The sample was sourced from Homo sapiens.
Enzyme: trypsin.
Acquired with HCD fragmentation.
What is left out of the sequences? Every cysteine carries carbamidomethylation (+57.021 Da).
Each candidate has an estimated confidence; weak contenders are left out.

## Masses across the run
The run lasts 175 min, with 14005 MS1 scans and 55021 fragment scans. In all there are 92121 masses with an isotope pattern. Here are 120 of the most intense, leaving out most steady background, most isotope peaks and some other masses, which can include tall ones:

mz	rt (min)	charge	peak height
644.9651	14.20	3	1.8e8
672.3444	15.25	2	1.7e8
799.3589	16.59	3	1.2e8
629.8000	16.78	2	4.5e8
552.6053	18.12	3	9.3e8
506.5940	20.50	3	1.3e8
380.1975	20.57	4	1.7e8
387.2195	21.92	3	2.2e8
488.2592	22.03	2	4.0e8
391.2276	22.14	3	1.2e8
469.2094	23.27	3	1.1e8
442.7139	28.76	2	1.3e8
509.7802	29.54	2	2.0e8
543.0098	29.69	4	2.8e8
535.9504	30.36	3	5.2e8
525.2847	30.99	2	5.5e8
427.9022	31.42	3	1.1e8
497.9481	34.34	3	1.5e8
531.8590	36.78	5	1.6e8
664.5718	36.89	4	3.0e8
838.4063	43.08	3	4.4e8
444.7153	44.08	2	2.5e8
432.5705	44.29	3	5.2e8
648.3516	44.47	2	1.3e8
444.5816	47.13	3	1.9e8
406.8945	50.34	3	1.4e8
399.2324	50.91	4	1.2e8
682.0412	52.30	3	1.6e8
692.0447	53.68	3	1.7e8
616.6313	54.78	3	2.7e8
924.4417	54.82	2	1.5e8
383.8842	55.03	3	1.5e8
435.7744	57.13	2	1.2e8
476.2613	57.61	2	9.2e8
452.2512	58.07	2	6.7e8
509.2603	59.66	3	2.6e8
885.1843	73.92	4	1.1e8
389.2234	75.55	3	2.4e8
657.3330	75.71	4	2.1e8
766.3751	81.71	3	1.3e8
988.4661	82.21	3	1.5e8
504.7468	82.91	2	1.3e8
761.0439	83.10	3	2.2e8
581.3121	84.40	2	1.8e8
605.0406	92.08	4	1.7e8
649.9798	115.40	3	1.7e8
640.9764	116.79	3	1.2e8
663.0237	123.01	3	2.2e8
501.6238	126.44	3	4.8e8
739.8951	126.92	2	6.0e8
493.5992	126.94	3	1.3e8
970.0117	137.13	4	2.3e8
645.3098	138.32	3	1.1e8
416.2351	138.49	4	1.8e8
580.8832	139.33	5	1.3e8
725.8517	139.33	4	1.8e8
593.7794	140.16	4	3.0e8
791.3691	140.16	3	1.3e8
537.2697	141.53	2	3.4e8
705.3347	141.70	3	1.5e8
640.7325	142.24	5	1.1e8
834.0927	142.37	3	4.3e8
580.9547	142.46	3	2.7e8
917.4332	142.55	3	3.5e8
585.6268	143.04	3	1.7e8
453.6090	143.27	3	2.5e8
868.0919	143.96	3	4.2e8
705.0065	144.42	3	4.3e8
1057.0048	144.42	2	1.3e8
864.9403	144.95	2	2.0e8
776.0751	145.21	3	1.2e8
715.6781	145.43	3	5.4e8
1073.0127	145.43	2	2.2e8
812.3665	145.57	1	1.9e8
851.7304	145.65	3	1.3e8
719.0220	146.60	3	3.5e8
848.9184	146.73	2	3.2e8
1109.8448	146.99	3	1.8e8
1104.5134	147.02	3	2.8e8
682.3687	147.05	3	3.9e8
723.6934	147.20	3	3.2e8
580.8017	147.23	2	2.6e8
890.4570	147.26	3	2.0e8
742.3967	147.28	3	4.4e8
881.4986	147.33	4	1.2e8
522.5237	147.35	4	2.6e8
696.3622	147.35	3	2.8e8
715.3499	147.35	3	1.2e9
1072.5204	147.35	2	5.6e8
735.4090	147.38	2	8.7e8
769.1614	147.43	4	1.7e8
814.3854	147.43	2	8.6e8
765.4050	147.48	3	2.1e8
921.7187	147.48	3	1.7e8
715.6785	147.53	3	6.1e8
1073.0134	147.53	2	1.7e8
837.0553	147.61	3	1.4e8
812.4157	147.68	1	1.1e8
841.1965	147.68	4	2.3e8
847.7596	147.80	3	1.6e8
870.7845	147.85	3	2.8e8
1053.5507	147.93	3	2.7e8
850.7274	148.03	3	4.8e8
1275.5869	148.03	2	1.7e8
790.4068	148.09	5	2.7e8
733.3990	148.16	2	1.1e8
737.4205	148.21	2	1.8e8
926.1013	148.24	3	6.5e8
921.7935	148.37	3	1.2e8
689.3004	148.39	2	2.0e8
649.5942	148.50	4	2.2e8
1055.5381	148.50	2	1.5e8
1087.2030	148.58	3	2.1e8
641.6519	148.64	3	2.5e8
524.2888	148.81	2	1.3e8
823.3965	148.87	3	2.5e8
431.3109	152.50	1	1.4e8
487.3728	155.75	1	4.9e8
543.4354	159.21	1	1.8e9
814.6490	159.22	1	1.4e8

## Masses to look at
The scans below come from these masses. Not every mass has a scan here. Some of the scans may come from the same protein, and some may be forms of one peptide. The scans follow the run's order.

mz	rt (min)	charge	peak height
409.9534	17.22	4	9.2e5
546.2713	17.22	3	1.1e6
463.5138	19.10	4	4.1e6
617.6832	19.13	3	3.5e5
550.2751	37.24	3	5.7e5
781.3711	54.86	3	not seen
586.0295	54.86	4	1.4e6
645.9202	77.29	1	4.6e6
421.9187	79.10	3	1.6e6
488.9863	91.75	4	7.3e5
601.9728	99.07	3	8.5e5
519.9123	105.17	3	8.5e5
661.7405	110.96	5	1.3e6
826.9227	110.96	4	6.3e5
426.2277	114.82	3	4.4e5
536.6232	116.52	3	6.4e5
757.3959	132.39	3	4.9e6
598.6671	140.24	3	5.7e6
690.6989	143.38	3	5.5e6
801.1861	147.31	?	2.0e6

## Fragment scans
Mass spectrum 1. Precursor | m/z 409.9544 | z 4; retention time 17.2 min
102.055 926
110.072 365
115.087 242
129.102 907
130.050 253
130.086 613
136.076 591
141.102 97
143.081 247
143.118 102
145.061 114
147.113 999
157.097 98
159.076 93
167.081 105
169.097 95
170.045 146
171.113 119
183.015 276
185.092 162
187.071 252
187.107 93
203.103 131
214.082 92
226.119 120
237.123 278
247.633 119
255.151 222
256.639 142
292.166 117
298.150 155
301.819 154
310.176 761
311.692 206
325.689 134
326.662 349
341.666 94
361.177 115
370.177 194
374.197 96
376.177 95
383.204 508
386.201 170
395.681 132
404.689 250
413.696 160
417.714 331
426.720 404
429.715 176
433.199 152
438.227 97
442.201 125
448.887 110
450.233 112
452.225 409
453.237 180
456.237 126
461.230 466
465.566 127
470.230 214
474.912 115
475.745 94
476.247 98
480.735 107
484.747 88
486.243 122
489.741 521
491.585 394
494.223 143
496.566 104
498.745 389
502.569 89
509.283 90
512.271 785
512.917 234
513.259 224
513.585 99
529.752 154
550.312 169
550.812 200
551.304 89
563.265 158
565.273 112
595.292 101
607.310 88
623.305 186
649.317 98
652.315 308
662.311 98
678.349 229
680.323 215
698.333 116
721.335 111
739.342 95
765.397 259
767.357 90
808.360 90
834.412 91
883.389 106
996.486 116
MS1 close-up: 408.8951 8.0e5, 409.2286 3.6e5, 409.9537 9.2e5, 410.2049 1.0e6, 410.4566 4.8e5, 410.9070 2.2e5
Proposed sequence: IGHRSVDSSGETTYK [secure]
Peaks accounted for: {"102.055": "immonium E", "110.072": "immonium H", "129.102": "y1-H2O+", "130.086": "y1-NH3+", "136.076": "immonium Y", "143.118": "a2+", "145.061": "int SG", "147.113": "y1+", "159.076": "int GE-CO", "169.097": "int SV-H2O", "171.113": "b2+", "185.092": "int TT-H2O", "187.071": "int GE", "187.107": "int SV", "203.103": "int TT", "247.633": "y4-H2O++", "256.639": "y4++", "292.166": "y2-H2O+", "310.176": "y2+", "325.689": "b6++", "374.197": "b7-H2O++", "383.204": "b7++", "417.714": "b8-H2O++", "426.720": "b8++", "461.230": "b9-H2O++", "489.741": "b10-H2O++", "498.745": "b10++", "512.271": "y4+", "551.304": "b5+", "563.265": "b11++", "623.305": "y5-H2O+", "680.323": "y6-H2O+", "698.333": "y6+", "765.397": "b7+", "767.357": "y7-H2O+", "996.486": "b10+"}

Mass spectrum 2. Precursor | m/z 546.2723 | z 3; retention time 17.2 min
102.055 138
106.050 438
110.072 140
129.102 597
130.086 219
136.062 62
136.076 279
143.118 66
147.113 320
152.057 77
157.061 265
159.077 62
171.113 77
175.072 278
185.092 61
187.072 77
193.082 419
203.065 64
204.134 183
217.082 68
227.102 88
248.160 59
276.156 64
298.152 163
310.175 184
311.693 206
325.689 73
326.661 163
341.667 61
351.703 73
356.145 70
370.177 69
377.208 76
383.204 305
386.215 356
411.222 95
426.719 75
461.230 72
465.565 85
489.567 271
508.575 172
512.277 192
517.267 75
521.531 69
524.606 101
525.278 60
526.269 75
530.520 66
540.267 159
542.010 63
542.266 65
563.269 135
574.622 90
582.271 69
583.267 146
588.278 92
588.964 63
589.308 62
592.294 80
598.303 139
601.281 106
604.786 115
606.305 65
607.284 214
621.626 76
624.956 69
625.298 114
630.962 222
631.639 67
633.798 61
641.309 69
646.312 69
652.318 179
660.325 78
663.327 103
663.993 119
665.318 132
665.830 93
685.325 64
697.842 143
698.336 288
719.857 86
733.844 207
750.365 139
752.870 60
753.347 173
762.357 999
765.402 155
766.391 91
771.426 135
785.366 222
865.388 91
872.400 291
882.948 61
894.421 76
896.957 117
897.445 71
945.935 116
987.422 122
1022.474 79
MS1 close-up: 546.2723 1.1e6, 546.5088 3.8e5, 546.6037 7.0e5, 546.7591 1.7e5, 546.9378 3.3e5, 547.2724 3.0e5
Same neutral mass as scan 1, in a different charge state and at about the same time. Shared peaks include scan 1's b7+, b7++, b8++, b11++, y1+, y2+, y4+ and y6+.
Proposed sequence: IGHRSVDSSGETTYK [probable]
Peaks accounted for: {"102.055": "immonium E", "110.072": "immonium H", "129.102": "y1-H2O+", "130.086": "y1-NH3+", "136.076": "immonium Y", "143.118": "a2+", "147.113": "y1+", "171.113": "b2+", "276.156": "b5++", "310.175": "y2+", "325.689": "b6++", "383.204": "b7++", "411.222": "y3+", "426.719": "b8++", "461.230": "b9-H2O++", "489.567": "y13+++", "508.575": "y14+++", "512.277": "y4+", "540.267": "parent-H2O+++", "563.269": "b11++", "604.786": "b12-H2O++", "641.309": "y5+", "665.318": "y12++", "698.336": "y6+", "733.844": "y13++", "753.347": "y14-H2O++", "762.357": "y14++", "765.402": "b7+", "785.366": "y7+", "872.400": "y8+", "987.422": "y9+"}

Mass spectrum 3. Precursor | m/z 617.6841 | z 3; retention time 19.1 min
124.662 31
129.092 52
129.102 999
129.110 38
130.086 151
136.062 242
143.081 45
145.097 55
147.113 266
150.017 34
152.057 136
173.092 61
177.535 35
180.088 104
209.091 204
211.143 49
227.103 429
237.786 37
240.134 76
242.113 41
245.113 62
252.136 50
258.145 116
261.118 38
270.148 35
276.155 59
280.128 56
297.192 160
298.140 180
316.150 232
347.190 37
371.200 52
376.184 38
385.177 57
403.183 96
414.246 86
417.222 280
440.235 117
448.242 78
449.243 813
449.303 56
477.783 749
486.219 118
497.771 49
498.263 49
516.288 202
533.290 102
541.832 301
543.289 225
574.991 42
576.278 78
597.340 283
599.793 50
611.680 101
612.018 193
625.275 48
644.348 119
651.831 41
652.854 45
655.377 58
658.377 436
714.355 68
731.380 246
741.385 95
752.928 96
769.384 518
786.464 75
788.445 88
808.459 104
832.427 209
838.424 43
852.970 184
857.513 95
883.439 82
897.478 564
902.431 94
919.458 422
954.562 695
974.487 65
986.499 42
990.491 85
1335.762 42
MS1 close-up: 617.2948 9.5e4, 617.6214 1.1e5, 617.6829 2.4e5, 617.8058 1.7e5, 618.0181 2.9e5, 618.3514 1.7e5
Proposed sequence: REKEPEKPAKPLTAEK [secure]
Peaks accounted for: {"129.102": "y1-H2O+", "130.086": "y1-NH3+", "145.097": "int TA-CO", "147.113": "y1+", "173.092": "int TA", "209.091": "int EP-H2O", "211.143": "int PL", "227.103": "int EP", "258.145": "y2-H2O+", "276.155": "y2+", "297.192": "int KPA", "347.190": "y3+", "414.246": "b3+", "440.235": "b7-H2O++", "448.242": "y4+", "449.243": "b7++", "477.783": "y9++", "497.771": "b8++", "533.290": "b9++", "541.832": "y10++", "543.289": "b4+", "597.340": "b10++", "611.680": "parent-H2O+++", "612.018": "parent-H2O+++ iso1", "658.377": "y6+", "741.385": "a6+", "752.928": "b13++", "769.384": "b6+", "786.464": "y7+", "788.445": "b14++", "852.970": "b15++", "857.513": "y8+", "897.478": "b7+", "954.562": "y9+"}

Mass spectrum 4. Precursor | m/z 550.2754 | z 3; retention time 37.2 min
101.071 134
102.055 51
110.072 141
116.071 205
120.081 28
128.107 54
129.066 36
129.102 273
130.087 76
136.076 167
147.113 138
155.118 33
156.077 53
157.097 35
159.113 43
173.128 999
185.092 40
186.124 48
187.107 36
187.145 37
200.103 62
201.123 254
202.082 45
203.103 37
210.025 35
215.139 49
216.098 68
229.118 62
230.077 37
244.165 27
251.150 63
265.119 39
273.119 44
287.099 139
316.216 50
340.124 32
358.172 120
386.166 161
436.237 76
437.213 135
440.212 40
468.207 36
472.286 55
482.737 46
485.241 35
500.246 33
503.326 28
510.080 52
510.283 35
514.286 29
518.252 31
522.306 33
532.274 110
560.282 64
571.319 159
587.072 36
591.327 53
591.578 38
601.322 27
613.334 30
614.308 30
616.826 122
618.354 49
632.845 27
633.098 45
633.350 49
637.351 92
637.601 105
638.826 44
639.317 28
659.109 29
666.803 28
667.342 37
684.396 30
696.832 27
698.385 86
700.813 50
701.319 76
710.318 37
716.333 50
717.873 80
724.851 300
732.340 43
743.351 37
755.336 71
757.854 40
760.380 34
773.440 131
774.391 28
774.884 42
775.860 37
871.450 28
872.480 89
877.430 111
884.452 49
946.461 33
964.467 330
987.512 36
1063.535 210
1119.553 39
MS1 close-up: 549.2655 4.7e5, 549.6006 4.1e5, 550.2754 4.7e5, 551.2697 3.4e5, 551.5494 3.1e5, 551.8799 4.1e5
Proposed sequence: TVGDNVVSGSDDRTVK [secure]
Peaks accounted for: {"129.102": "y1-H2O+", "130.087": "y1-NH3+", "147.113": "y1+", "173.128": "a2+", "201.123": "b2+", "287.099": "int GDN", "386.166": "int VGDN", "482.737": "y9++", "503.326": "y4+", "532.274": "y10++", "601.322": "y5-NH3+", "618.354": "y5+", "638.826": "y12++", "667.342": "b7-H2O+", "716.333": "y14-NH3++", "724.851": "y14++", "743.351": "b15-NH3++", "774.391": "y15++", "877.430": "y8+", "946.461": "y9-H2O+", "964.467": "y9+", "1063.535": "y10+"}

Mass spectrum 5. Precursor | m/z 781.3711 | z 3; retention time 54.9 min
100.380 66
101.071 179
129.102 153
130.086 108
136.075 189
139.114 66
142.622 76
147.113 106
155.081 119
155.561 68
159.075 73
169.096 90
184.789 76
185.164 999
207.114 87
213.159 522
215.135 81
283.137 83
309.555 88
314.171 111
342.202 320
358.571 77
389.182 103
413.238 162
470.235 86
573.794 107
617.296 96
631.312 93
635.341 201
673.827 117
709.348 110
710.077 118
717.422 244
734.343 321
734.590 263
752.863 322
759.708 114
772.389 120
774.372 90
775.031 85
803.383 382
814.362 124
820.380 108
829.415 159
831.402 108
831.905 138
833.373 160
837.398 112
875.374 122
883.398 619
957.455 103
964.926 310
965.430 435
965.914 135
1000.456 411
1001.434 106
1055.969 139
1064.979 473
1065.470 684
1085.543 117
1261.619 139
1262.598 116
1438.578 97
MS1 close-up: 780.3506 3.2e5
Proposed sequence: VIEAYCTSANFQQGHGSSTRK at M+1 [secure]
Peaks accounted for: {"101.071": "immonium Q", "129.102": "y1-H2O+", "130.086": "y1-NH3+", "136.075": "immonium Y", "147.113": "y1+", "159.075": "int SA", "185.164": "a2+", "213.159": "b2+", "314.171": "int IEA", "342.202": "b3+", "413.238": "b4+", "470.235": "y9-H2O++", "635.341": "y6+", "673.827": "y12++", "709.348": "y13++", "752.863": "y14++", "775.031": "parent-H2O+++", "803.383": "y15++", "829.415": "y8+", "883.398": "y16++", "964.926": "y17++", "965.430": "y17++ iso1", "1000.456": "y18++", "1055.969": "y19-H2O++", "1064.979": "y19++", "1085.543": "y10+"}

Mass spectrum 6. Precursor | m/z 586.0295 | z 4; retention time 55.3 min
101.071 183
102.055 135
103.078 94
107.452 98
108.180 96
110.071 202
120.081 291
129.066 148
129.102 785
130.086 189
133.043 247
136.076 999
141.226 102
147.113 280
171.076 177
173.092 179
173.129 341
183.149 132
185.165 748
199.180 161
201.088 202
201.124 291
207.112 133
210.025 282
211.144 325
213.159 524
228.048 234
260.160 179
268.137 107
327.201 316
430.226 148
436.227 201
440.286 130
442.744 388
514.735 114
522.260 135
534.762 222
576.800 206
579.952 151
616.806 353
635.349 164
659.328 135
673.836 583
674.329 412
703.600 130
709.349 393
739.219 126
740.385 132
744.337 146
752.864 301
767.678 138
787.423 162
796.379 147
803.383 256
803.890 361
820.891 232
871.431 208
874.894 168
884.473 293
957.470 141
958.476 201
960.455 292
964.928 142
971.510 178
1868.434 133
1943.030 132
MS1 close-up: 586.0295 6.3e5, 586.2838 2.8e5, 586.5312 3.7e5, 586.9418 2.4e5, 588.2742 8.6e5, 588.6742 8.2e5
Proposed sequence: VIEAYCTSANFQQGHGSSTRK [secure]
Peaks accounted for: {"101.071": "immonium Q", "102.055": "immonium E", "110.071": "immonium H", "120.081": "immonium F", "129.102": "y1-H2O+", "130.086": "y1-NH3+", "133.043": "immonium C(cam)", "136.076": "immonium Y", "147.113": "y1+", "185.165": "a2+", "213.159": "b2+", "534.762": "y10-NH3++", "616.806": "y11++", "635.349": "y6+", "673.836": "y12++", "709.349": "y13++", "752.864": "y14++", "803.383": "y15++", "803.890": "y15++ iso1", "874.894": "y16-NH3++", "957.470": "y9+", "964.928": "y17++"}

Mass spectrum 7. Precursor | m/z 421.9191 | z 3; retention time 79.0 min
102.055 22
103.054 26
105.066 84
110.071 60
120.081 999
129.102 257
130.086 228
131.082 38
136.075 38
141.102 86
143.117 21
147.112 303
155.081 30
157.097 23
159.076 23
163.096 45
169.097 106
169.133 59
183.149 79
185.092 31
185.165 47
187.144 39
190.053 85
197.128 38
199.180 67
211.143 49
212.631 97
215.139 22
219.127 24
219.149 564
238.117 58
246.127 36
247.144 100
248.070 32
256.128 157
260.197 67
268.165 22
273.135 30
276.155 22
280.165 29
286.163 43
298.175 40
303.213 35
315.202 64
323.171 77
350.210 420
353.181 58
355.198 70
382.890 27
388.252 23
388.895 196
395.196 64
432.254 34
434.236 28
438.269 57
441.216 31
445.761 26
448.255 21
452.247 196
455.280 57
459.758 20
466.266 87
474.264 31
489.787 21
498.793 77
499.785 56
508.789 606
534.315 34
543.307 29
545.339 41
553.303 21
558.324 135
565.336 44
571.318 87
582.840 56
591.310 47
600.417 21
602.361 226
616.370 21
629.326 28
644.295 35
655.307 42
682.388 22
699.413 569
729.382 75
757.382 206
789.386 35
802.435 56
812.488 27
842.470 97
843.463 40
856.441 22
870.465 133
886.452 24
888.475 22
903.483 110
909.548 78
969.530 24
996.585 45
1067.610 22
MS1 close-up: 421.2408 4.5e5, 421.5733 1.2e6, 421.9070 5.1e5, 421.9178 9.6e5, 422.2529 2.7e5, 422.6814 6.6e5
Proposed sequence: VPASPLPGLERK [secure]
Peaks accounted for: {"102.055": "immonium E", "129.102": "y1-H2O+", "130.086": "y1-NH3+", "147.112": "y1+", "169.133": "a2+", "197.128": "b2+", "238.117": "int PAS-H2O", "256.128": "int PAS", "268.165": "b3+", "280.165": "int SPL-H2O", "298.175": "int SPL", "303.213": "y2+", "350.210": "y6++", "353.181": "int PASP", "355.198": "b4+", "388.895": "y11+++", "432.254": "y3+", "434.236": "b5-H2O+", "452.247": "b5+", "455.280": "y8++", "466.266": "int PASPL", "489.787": "y9-H2O++", "498.793": "y9++", "534.315": "y10++", "545.339": "y4+", "565.336": "b6+", "582.840": "y11++", "602.361": "y5+", "682.388": "y6-NH3+", "699.413": "y6+", "812.488": "y7+", "909.548": "y8+", "996.585": "y9+", "1067.610": "y10+"}

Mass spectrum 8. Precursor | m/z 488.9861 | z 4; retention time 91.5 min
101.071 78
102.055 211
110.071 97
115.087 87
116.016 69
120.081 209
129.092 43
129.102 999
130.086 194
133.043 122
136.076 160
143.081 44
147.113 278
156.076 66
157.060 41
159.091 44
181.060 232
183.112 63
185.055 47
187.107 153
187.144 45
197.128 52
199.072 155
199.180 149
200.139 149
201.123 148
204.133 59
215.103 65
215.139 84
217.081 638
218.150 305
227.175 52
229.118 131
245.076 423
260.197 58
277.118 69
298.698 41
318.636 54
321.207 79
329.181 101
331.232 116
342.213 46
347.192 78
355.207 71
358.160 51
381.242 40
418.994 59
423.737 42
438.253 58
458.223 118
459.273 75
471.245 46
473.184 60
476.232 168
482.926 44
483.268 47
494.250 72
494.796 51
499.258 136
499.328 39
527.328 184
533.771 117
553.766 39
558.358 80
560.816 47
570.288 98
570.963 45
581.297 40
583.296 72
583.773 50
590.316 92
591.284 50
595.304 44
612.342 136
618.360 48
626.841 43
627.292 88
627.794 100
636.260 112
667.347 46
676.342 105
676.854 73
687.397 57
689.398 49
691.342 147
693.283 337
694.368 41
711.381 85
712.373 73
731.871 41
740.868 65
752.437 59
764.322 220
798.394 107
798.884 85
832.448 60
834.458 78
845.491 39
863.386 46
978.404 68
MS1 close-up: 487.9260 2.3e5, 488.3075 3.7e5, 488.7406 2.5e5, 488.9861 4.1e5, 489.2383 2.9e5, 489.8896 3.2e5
Proposed sequence: DEIDVKFKDVAGCEEAK [secure]
Peaks accounted for: {"102.055": "immonium E", "120.081": "immonium F", "129.102": "y1-H2O+", "130.086": "y1-NH3+", "133.043": "immonium C(cam)", "147.113": "y1+", "200.139": "y2-H2O+", "201.123": "y2-NH3+", "217.081": "a2+", "218.150": "y2+", "245.076": "b2+", "318.636": "y5++", "329.181": "y3-H2O+", "347.192": "y3+", "358.160": "b3+", "458.223": "y4-H2O+", "473.184": "b4+", "476.232": "y4+", "494.250": "y13+++", "553.766": "y10++", "570.288": "y15+++", "595.304": "b10++", "627.292": "y11++", "627.794": "y11++ iso1", "636.260": "y5+", "691.342": "y12++", "693.283": "y6+", "731.871": "y13-H2O++", "740.868": "y13++", "764.322": "y7+", "798.394": "y14++", "863.386": "y8+", "978.404": "y9+"}

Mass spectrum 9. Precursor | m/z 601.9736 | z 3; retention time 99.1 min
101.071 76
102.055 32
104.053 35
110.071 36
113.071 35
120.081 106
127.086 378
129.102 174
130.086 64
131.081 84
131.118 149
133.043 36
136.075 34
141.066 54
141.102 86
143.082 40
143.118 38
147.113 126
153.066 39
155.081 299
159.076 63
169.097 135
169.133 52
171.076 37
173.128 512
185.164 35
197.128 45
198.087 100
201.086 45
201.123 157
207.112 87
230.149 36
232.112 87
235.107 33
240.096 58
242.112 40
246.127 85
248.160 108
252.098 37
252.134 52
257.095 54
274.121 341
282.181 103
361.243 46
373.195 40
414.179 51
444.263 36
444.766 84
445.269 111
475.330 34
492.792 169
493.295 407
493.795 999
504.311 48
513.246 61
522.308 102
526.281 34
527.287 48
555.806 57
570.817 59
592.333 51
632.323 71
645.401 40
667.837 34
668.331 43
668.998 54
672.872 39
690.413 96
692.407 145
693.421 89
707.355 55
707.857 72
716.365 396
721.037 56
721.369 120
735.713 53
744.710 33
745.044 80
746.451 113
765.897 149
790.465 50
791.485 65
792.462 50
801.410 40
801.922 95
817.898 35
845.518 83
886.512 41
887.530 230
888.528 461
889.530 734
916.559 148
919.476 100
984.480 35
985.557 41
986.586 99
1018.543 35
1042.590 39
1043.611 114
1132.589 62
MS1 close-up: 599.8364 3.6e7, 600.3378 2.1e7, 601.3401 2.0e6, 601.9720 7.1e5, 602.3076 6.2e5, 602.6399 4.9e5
Proposed sequence: LCVPAMNVNDSVTKQK [secure]
Peaks accounted for: {"101.071": "immonium Q", "104.053": "immonium M", "129.102": "y1-H2O+", "130.086": "y1-NH3+", "133.043": "immonium C(cam)", "147.113": "y1+", "246.127": "a2+", "274.121": "b2+", "504.311": "y4+", "632.323": "y11++", "667.837": "y12++", "690.413": "y6+", "707.355": "y13-H2O++", "707.857": "y13-NH3++", "716.365": "y13++", "765.897": "y14++", "919.476": "y8+", "1018.543": "y9+", "1132.589": "y10+"}

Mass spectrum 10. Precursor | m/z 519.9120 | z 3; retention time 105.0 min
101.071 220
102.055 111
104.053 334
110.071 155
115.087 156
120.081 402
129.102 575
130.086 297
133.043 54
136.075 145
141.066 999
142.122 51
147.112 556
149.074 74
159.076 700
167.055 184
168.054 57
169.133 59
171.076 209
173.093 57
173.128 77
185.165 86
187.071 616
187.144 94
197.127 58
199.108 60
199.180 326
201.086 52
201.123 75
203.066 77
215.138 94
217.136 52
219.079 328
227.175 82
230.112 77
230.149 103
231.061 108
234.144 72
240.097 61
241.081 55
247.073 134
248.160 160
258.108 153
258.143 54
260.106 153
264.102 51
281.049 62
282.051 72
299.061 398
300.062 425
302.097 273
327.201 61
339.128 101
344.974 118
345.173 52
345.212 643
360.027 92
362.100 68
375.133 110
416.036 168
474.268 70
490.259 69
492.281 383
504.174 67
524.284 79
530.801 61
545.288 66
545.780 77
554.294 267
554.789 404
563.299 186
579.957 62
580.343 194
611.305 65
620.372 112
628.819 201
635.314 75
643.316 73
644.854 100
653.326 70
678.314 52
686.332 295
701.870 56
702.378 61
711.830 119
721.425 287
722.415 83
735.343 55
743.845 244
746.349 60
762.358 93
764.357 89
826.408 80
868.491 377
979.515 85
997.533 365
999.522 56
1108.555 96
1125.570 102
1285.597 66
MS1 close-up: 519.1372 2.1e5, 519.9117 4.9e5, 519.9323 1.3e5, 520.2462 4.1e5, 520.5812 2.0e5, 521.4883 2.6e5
Proposed sequence: ADDMQEFTKFPTK [secure]
Peaks accounted for: {"101.071": "immonium Q", "102.055": "immonium E", "104.053": "immonium M", "120.081": "immonium F", "129.102": "y1-H2O+", "130.086": "y1-NH3+", "147.112": "y1+", "159.076": "a2+", "187.071": "b2+", "199.108": "int PT", "203.066": "int DD-CO", "219.079": "int DM-CO", "230.112": "int QE-CO", "230.149": "y2-H2O+", "231.061": "int DD", "240.097": "int QE-H2O", "247.073": "int DM", "248.160": "y2+", "258.108": "int QE", "260.106": "int MQ", "302.097": "b3+", "327.201": "y3-H2O+", "345.212": "y3+", "362.100": "int DDM", "375.133": "int DMQ", "474.268": "y4-H2O+", "492.281": "y4+", "504.174": "int DMQE", "524.284": "int FTKF", "554.294": "y9-H2O++", "554.789": "y9-NH3++", "563.299": "y9++", "620.372": "y5+", "628.819": "y10++", "686.332": "y11++", "721.425": "y6+", "743.845": "y12++", "868.491": "y7+", "979.515": "y8-H2O+", "997.533": "y8+", "1108.555": "y9-NH3+"}

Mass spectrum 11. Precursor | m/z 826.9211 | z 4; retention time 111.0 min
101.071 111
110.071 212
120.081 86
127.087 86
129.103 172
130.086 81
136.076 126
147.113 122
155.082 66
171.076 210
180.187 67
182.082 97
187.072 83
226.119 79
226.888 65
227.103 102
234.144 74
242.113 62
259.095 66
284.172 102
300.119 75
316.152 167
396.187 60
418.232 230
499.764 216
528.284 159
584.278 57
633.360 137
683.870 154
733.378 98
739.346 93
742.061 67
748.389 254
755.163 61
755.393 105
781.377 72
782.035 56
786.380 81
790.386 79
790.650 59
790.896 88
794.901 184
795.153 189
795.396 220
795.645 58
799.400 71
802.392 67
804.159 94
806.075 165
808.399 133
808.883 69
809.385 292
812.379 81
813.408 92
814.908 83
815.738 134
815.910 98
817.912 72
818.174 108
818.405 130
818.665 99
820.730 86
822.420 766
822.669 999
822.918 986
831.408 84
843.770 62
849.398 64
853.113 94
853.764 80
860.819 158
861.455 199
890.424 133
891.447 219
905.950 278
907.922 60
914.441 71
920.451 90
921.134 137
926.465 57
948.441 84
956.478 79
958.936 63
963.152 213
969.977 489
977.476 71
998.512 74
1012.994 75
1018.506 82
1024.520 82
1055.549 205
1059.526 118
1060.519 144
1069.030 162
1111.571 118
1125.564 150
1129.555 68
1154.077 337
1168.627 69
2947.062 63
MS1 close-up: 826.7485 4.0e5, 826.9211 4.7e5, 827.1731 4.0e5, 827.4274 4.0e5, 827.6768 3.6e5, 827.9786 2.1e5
Proposed sequence: [+42.0106]-SSARTPLPTLNERDTEQPTLGHLDSKPSSK [secure]
Peaks accounted for: {"101.071": "immonium Q", "110.071": "immonium H", "129.103": "y1-H2O+", "130.086": "y1-NH3+", "147.113": "y1+", "226.119": "int QP", "234.144": "y2+", "316.152": "int LDS", "418.232": "y4+", "499.764": "y9++", "528.284": "y10++", "633.360": "y6+", "683.870": "y13++", "733.378": "b13++", "748.389": "y7+", "755.393": "b7+", "790.896": "b14++", "818.405": "y22+++", "822.420": "parent-H2O++++", "822.669": "parent-NH3++++", "822.918": "parent-NH3++++ iso1", "853.113": "b23+++", "861.455": "y8+", "891.447": "b24+++", "905.950": "b16++", "920.451": "y17++", "963.152": "b26+++", "969.977": "b17++", "998.512": "y9+", "1018.506": "b18++", "1024.520": "b28+++", "1055.549": "y10+", "1060.519": "b19-NH3++", "1069.030": "b19++", "1125.564": "b20++", "1154.077": "b21++", "1168.627": "y11+"}

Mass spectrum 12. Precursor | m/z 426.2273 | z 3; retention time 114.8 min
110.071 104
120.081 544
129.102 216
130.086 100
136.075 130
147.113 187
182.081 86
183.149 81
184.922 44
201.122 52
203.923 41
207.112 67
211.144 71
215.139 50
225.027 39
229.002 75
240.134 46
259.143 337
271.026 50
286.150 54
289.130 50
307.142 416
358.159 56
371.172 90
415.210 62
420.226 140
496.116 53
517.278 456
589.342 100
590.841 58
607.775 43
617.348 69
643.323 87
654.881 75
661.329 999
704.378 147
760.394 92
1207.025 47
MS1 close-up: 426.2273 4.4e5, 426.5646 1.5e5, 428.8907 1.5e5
Proposed sequence: ERFLDVPLCK [secure]
Peaks accounted for: {"120.081": "immonium F", "129.102": "y1-H2O+", "130.086": "y1-NH3+", "147.113": "y1+", "183.149": "int PL-CO", "211.144": "int PL", "259.143": "y4++", "286.150": "b2+", "289.130": "y2-H2O+", "307.142": "y2+", "371.172": "int PLC", "415.210": "b3-H2O+", "420.226": "y3+", "517.278": "y4+", "643.323": "b5-H2O+", "661.329": "b5+", "760.394": "b6+"}

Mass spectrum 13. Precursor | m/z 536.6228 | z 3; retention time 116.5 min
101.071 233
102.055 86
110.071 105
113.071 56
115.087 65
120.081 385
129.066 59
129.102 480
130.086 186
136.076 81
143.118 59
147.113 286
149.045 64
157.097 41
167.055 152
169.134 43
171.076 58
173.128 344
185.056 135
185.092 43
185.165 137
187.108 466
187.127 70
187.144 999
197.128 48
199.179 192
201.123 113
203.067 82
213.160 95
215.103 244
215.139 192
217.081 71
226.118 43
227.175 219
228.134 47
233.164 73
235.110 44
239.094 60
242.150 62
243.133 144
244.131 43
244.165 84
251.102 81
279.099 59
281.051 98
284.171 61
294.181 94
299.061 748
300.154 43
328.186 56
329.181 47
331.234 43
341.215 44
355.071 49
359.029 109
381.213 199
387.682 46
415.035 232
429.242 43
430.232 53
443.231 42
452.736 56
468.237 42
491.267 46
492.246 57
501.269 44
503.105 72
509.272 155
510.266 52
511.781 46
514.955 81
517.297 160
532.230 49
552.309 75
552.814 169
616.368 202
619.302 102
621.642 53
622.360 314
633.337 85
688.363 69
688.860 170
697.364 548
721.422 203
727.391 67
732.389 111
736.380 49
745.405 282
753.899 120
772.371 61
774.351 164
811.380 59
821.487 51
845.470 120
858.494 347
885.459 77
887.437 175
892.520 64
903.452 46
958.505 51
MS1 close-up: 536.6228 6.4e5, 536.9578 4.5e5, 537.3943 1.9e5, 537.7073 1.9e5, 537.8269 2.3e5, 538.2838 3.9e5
Proposed sequence: TLQRDCLVLQSFK [secure]
Peaks accounted for: {"101.071": "immonium Q", "120.081": "immonium F", "129.102": "y1-H2O+", "130.086": "y1-NH3+", "147.113": "y1+", "187.144": "a2+", "197.128": "b2-H2O+", "215.139": "b2+", "294.181": "y2+", "329.181": "int LQS", "341.215": "int VLQ", "381.213": "y3+", "387.682": "b6++", "492.246": "y4-NH3+", "509.272": "y4+", "622.360": "y5+", "633.337": "y10++", "688.363": "y11-H2O++", "697.364": "y11++", "721.422": "y6+", "753.899": "y12++", "774.351": "b6+", "887.437": "b7+"}

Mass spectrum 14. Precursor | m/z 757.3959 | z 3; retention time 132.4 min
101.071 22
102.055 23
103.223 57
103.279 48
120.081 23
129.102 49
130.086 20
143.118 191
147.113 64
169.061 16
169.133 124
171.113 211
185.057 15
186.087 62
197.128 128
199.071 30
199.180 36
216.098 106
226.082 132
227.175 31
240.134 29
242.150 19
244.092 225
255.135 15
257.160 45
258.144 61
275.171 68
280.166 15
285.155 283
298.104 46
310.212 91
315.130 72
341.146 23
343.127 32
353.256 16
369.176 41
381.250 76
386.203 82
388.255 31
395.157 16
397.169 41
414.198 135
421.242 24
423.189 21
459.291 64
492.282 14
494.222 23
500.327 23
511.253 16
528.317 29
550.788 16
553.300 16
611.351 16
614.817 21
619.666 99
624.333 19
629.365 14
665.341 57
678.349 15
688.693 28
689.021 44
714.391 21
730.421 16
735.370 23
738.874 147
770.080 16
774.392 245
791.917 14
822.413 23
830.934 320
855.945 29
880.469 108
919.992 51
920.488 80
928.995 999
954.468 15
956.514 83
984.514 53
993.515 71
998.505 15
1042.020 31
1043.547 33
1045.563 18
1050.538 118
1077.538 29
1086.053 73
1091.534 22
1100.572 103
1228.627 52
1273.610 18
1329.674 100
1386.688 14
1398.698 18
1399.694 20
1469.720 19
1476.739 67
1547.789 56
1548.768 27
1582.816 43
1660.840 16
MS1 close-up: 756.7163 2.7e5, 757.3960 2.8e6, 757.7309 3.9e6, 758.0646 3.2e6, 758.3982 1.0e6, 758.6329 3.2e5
Proposed sequence: VANEPVLAFTQGSPERDALQK [secure]
Peaks accounted for: {"101.071": "immonium Q", "102.055": "immonium E", "120.081": "immonium F", "129.102": "y1-H2O+", "130.086": "y1-NH3+", "143.118": "a2+", "147.113": "y1+", "169.133": "int PV-CO", "171.113": "b2+", "186.087": "int AN", "197.128": "int PV", "216.098": "int NE-CO", "226.082": "int NE-H2O", "242.150": "int LQ", "244.092": "int NE", "257.160": "a3+", "258.144": "y2-NH3+", "275.171": "y2+", "285.155": "b3+", "310.212": "int PVL", "315.130": "int ANE", "341.146": "int NEP", "381.250": "int PVLA", "386.203": "a4+", "388.255": "y3+", "397.169": "b4-NH3+", "414.198": "b4+", "459.291": "y4+", "494.222": "b5-NH3+", "511.253": "b5+", "528.317": "int PVLAF", "550.788": "y10++", "614.817": "y11++", "629.365": "int PVLAFT", "665.341": "y12++", "730.421": "y6+", "738.874": "y13++", "774.392": "y14++", "830.934": "y15++", "880.469": "y16++", "919.992": "y17-H2O++", "920.488": "y17-NH3++", "928.995": "y17++", "956.514": "y8+", "984.514": "y18-H2O++", "993.515": "y18++", "998.505": "b19++", "1042.020": "y19-NH3++", "1043.547": "y9+", "1050.538": "y19++", "1077.538": "y20-NH3++", "1086.053": "y20++", "1100.572": "y10+", "1228.627": "y11+", "1329.674": "y12+", "1476.739": "y13+", "1547.789": "y14+"}

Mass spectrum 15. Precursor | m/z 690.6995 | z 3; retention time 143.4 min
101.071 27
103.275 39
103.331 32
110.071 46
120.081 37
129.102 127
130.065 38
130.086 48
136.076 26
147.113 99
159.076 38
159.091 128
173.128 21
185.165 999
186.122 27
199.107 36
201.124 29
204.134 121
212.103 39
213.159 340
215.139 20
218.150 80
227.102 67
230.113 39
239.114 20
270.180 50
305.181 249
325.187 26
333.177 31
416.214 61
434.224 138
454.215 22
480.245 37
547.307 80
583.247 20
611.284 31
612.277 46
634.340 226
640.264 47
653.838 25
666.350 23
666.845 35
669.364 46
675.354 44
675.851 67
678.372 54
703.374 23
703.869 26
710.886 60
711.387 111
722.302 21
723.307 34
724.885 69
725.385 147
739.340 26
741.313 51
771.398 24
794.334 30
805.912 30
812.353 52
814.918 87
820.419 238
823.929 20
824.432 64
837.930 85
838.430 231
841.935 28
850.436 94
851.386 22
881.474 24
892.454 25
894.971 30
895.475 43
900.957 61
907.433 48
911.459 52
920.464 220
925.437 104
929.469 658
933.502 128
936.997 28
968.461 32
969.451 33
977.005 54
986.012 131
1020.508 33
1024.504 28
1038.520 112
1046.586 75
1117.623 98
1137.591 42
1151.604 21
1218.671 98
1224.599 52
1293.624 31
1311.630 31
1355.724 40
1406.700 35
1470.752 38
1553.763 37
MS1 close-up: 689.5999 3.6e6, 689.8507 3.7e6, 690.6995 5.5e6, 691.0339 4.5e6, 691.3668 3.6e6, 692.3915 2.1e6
Proposed sequence: VLGTASADHTALLWSIETGK [secure]
Peaks accounted for: {"110.071": "immonium H", "129.102": "y1-H2O+", "130.086": "y1-NH3+", "147.113": "y1+", "159.076": "int GT", "159.091": "immonium W", "173.128": "int SI-CO", "185.165": "a2+", "186.122": "y2-H2O+", "201.124": "int SI", "204.134": "y2+", "212.103": "int GTA-H2O", "213.159": "b2+", "230.113": "int GTA", "239.114": "int HT", "270.180": "b3+", "305.181": "y3+", "416.214": "y4-H2O+", "434.224": "y4+", "547.307": "y5+", "634.340": "y6+", "669.364": "y12-H2O++", "678.372": "y12++", "771.398": "y14++", "805.912": "y15-H2O++", "814.918": "y15++", "820.419": "y7+", "850.436": "y16++", "900.957": "y17++", "920.464": "y18-H2O++", "929.469": "y18++", "933.502": "y8+", "977.005": "y19-H2O++", "986.012": "y19++", "1024.504": "b11+", "1046.586": "y9+", "1117.623": "y10+", "1137.591": "b12+", "1218.671": "y11+", "1355.724": "y12+", "1470.752": "y13+"}

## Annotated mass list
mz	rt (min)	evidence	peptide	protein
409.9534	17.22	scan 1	IGHRSVDSSGETTYK	PIP5K1A
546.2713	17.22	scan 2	IGHRSVDSSGETTYK	PIP5K1A
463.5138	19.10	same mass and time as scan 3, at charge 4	REKEPEKPAKPLTAEK	SMAP1
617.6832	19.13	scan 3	REKEPEKPAKPLTAEK	SMAP1
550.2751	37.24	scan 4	TVGDNVVSGSDDRTVK	WDR37
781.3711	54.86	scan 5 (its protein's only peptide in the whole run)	VIEAYCTSANFQQGHGSSTRK at M+1	ARHGEF6 (rests on one peptide)
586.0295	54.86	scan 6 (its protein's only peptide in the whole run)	VIEAYCTSANFQQGHGSSTRK	ARHGEF6 (rests on one peptide)
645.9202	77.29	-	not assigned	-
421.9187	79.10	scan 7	VPASPLPGLERK	MARK2
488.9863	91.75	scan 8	DEIDVKFKDVAGCEEAK	AFG3L2
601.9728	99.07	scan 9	LCVPAMNVNDSVTKQK	AHCYL1 (or a close relative)
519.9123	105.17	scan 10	ADDMQEFTKFPTK	AHCYL1
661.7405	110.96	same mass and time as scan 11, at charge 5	[+42.0106]-SSARTPLPTLNERDTEQPTLGHLDSKPSSK	MARK2
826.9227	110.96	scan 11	[+42.0106]-SSARTPLPTLNERDTEQPTLGHLDSKPSSK	MARK2
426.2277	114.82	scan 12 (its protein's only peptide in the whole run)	ERFLDVPLCK	FOLR2 (rests on one peptide)
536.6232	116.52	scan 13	TLQRDCLVLQSFK	PIP5K1A (or a close relative)
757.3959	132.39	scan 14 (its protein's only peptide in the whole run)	VANEPVLAFTQGSPERDALQK	ALDH4A1 (rests on one peptide)
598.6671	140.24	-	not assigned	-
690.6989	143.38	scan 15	VLGTASADHTALLWSIETGK	WDR37
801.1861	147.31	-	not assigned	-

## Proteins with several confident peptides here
- Scans 1, 2 and 13: 2 peptides of Phosphatidylinositol 4-phosphate 5-kinase type-1 alpha (PIP5K1A, Q99755). These scans cover residues 64-78 and 307-319 of its 562 residues. 1 of the peptides could also come from a close relative.
- Scans 4 and 15: 2 peptides of WD repeat-containing protein 37 (WDR37, Q9Y2I8). These scans cover residues 171-190 and 376-391 of its 494 residues.
- Scans 7 and 11: 2 peptides of Serine/threonine-protein kinase MARK2 (MARK2, Q7KZI7). These scans cover residues 2-31 and 453-464 of its 788 residues.
- Scans 9 and 10: 2 peptides of S-adenosylhomocysteine hydrolase-like protein 1 (AHCYL1, O43865). These scans cover residues 45-57 and 271-286 of its 530 residues. 1 of the peptides could also come from a close relative.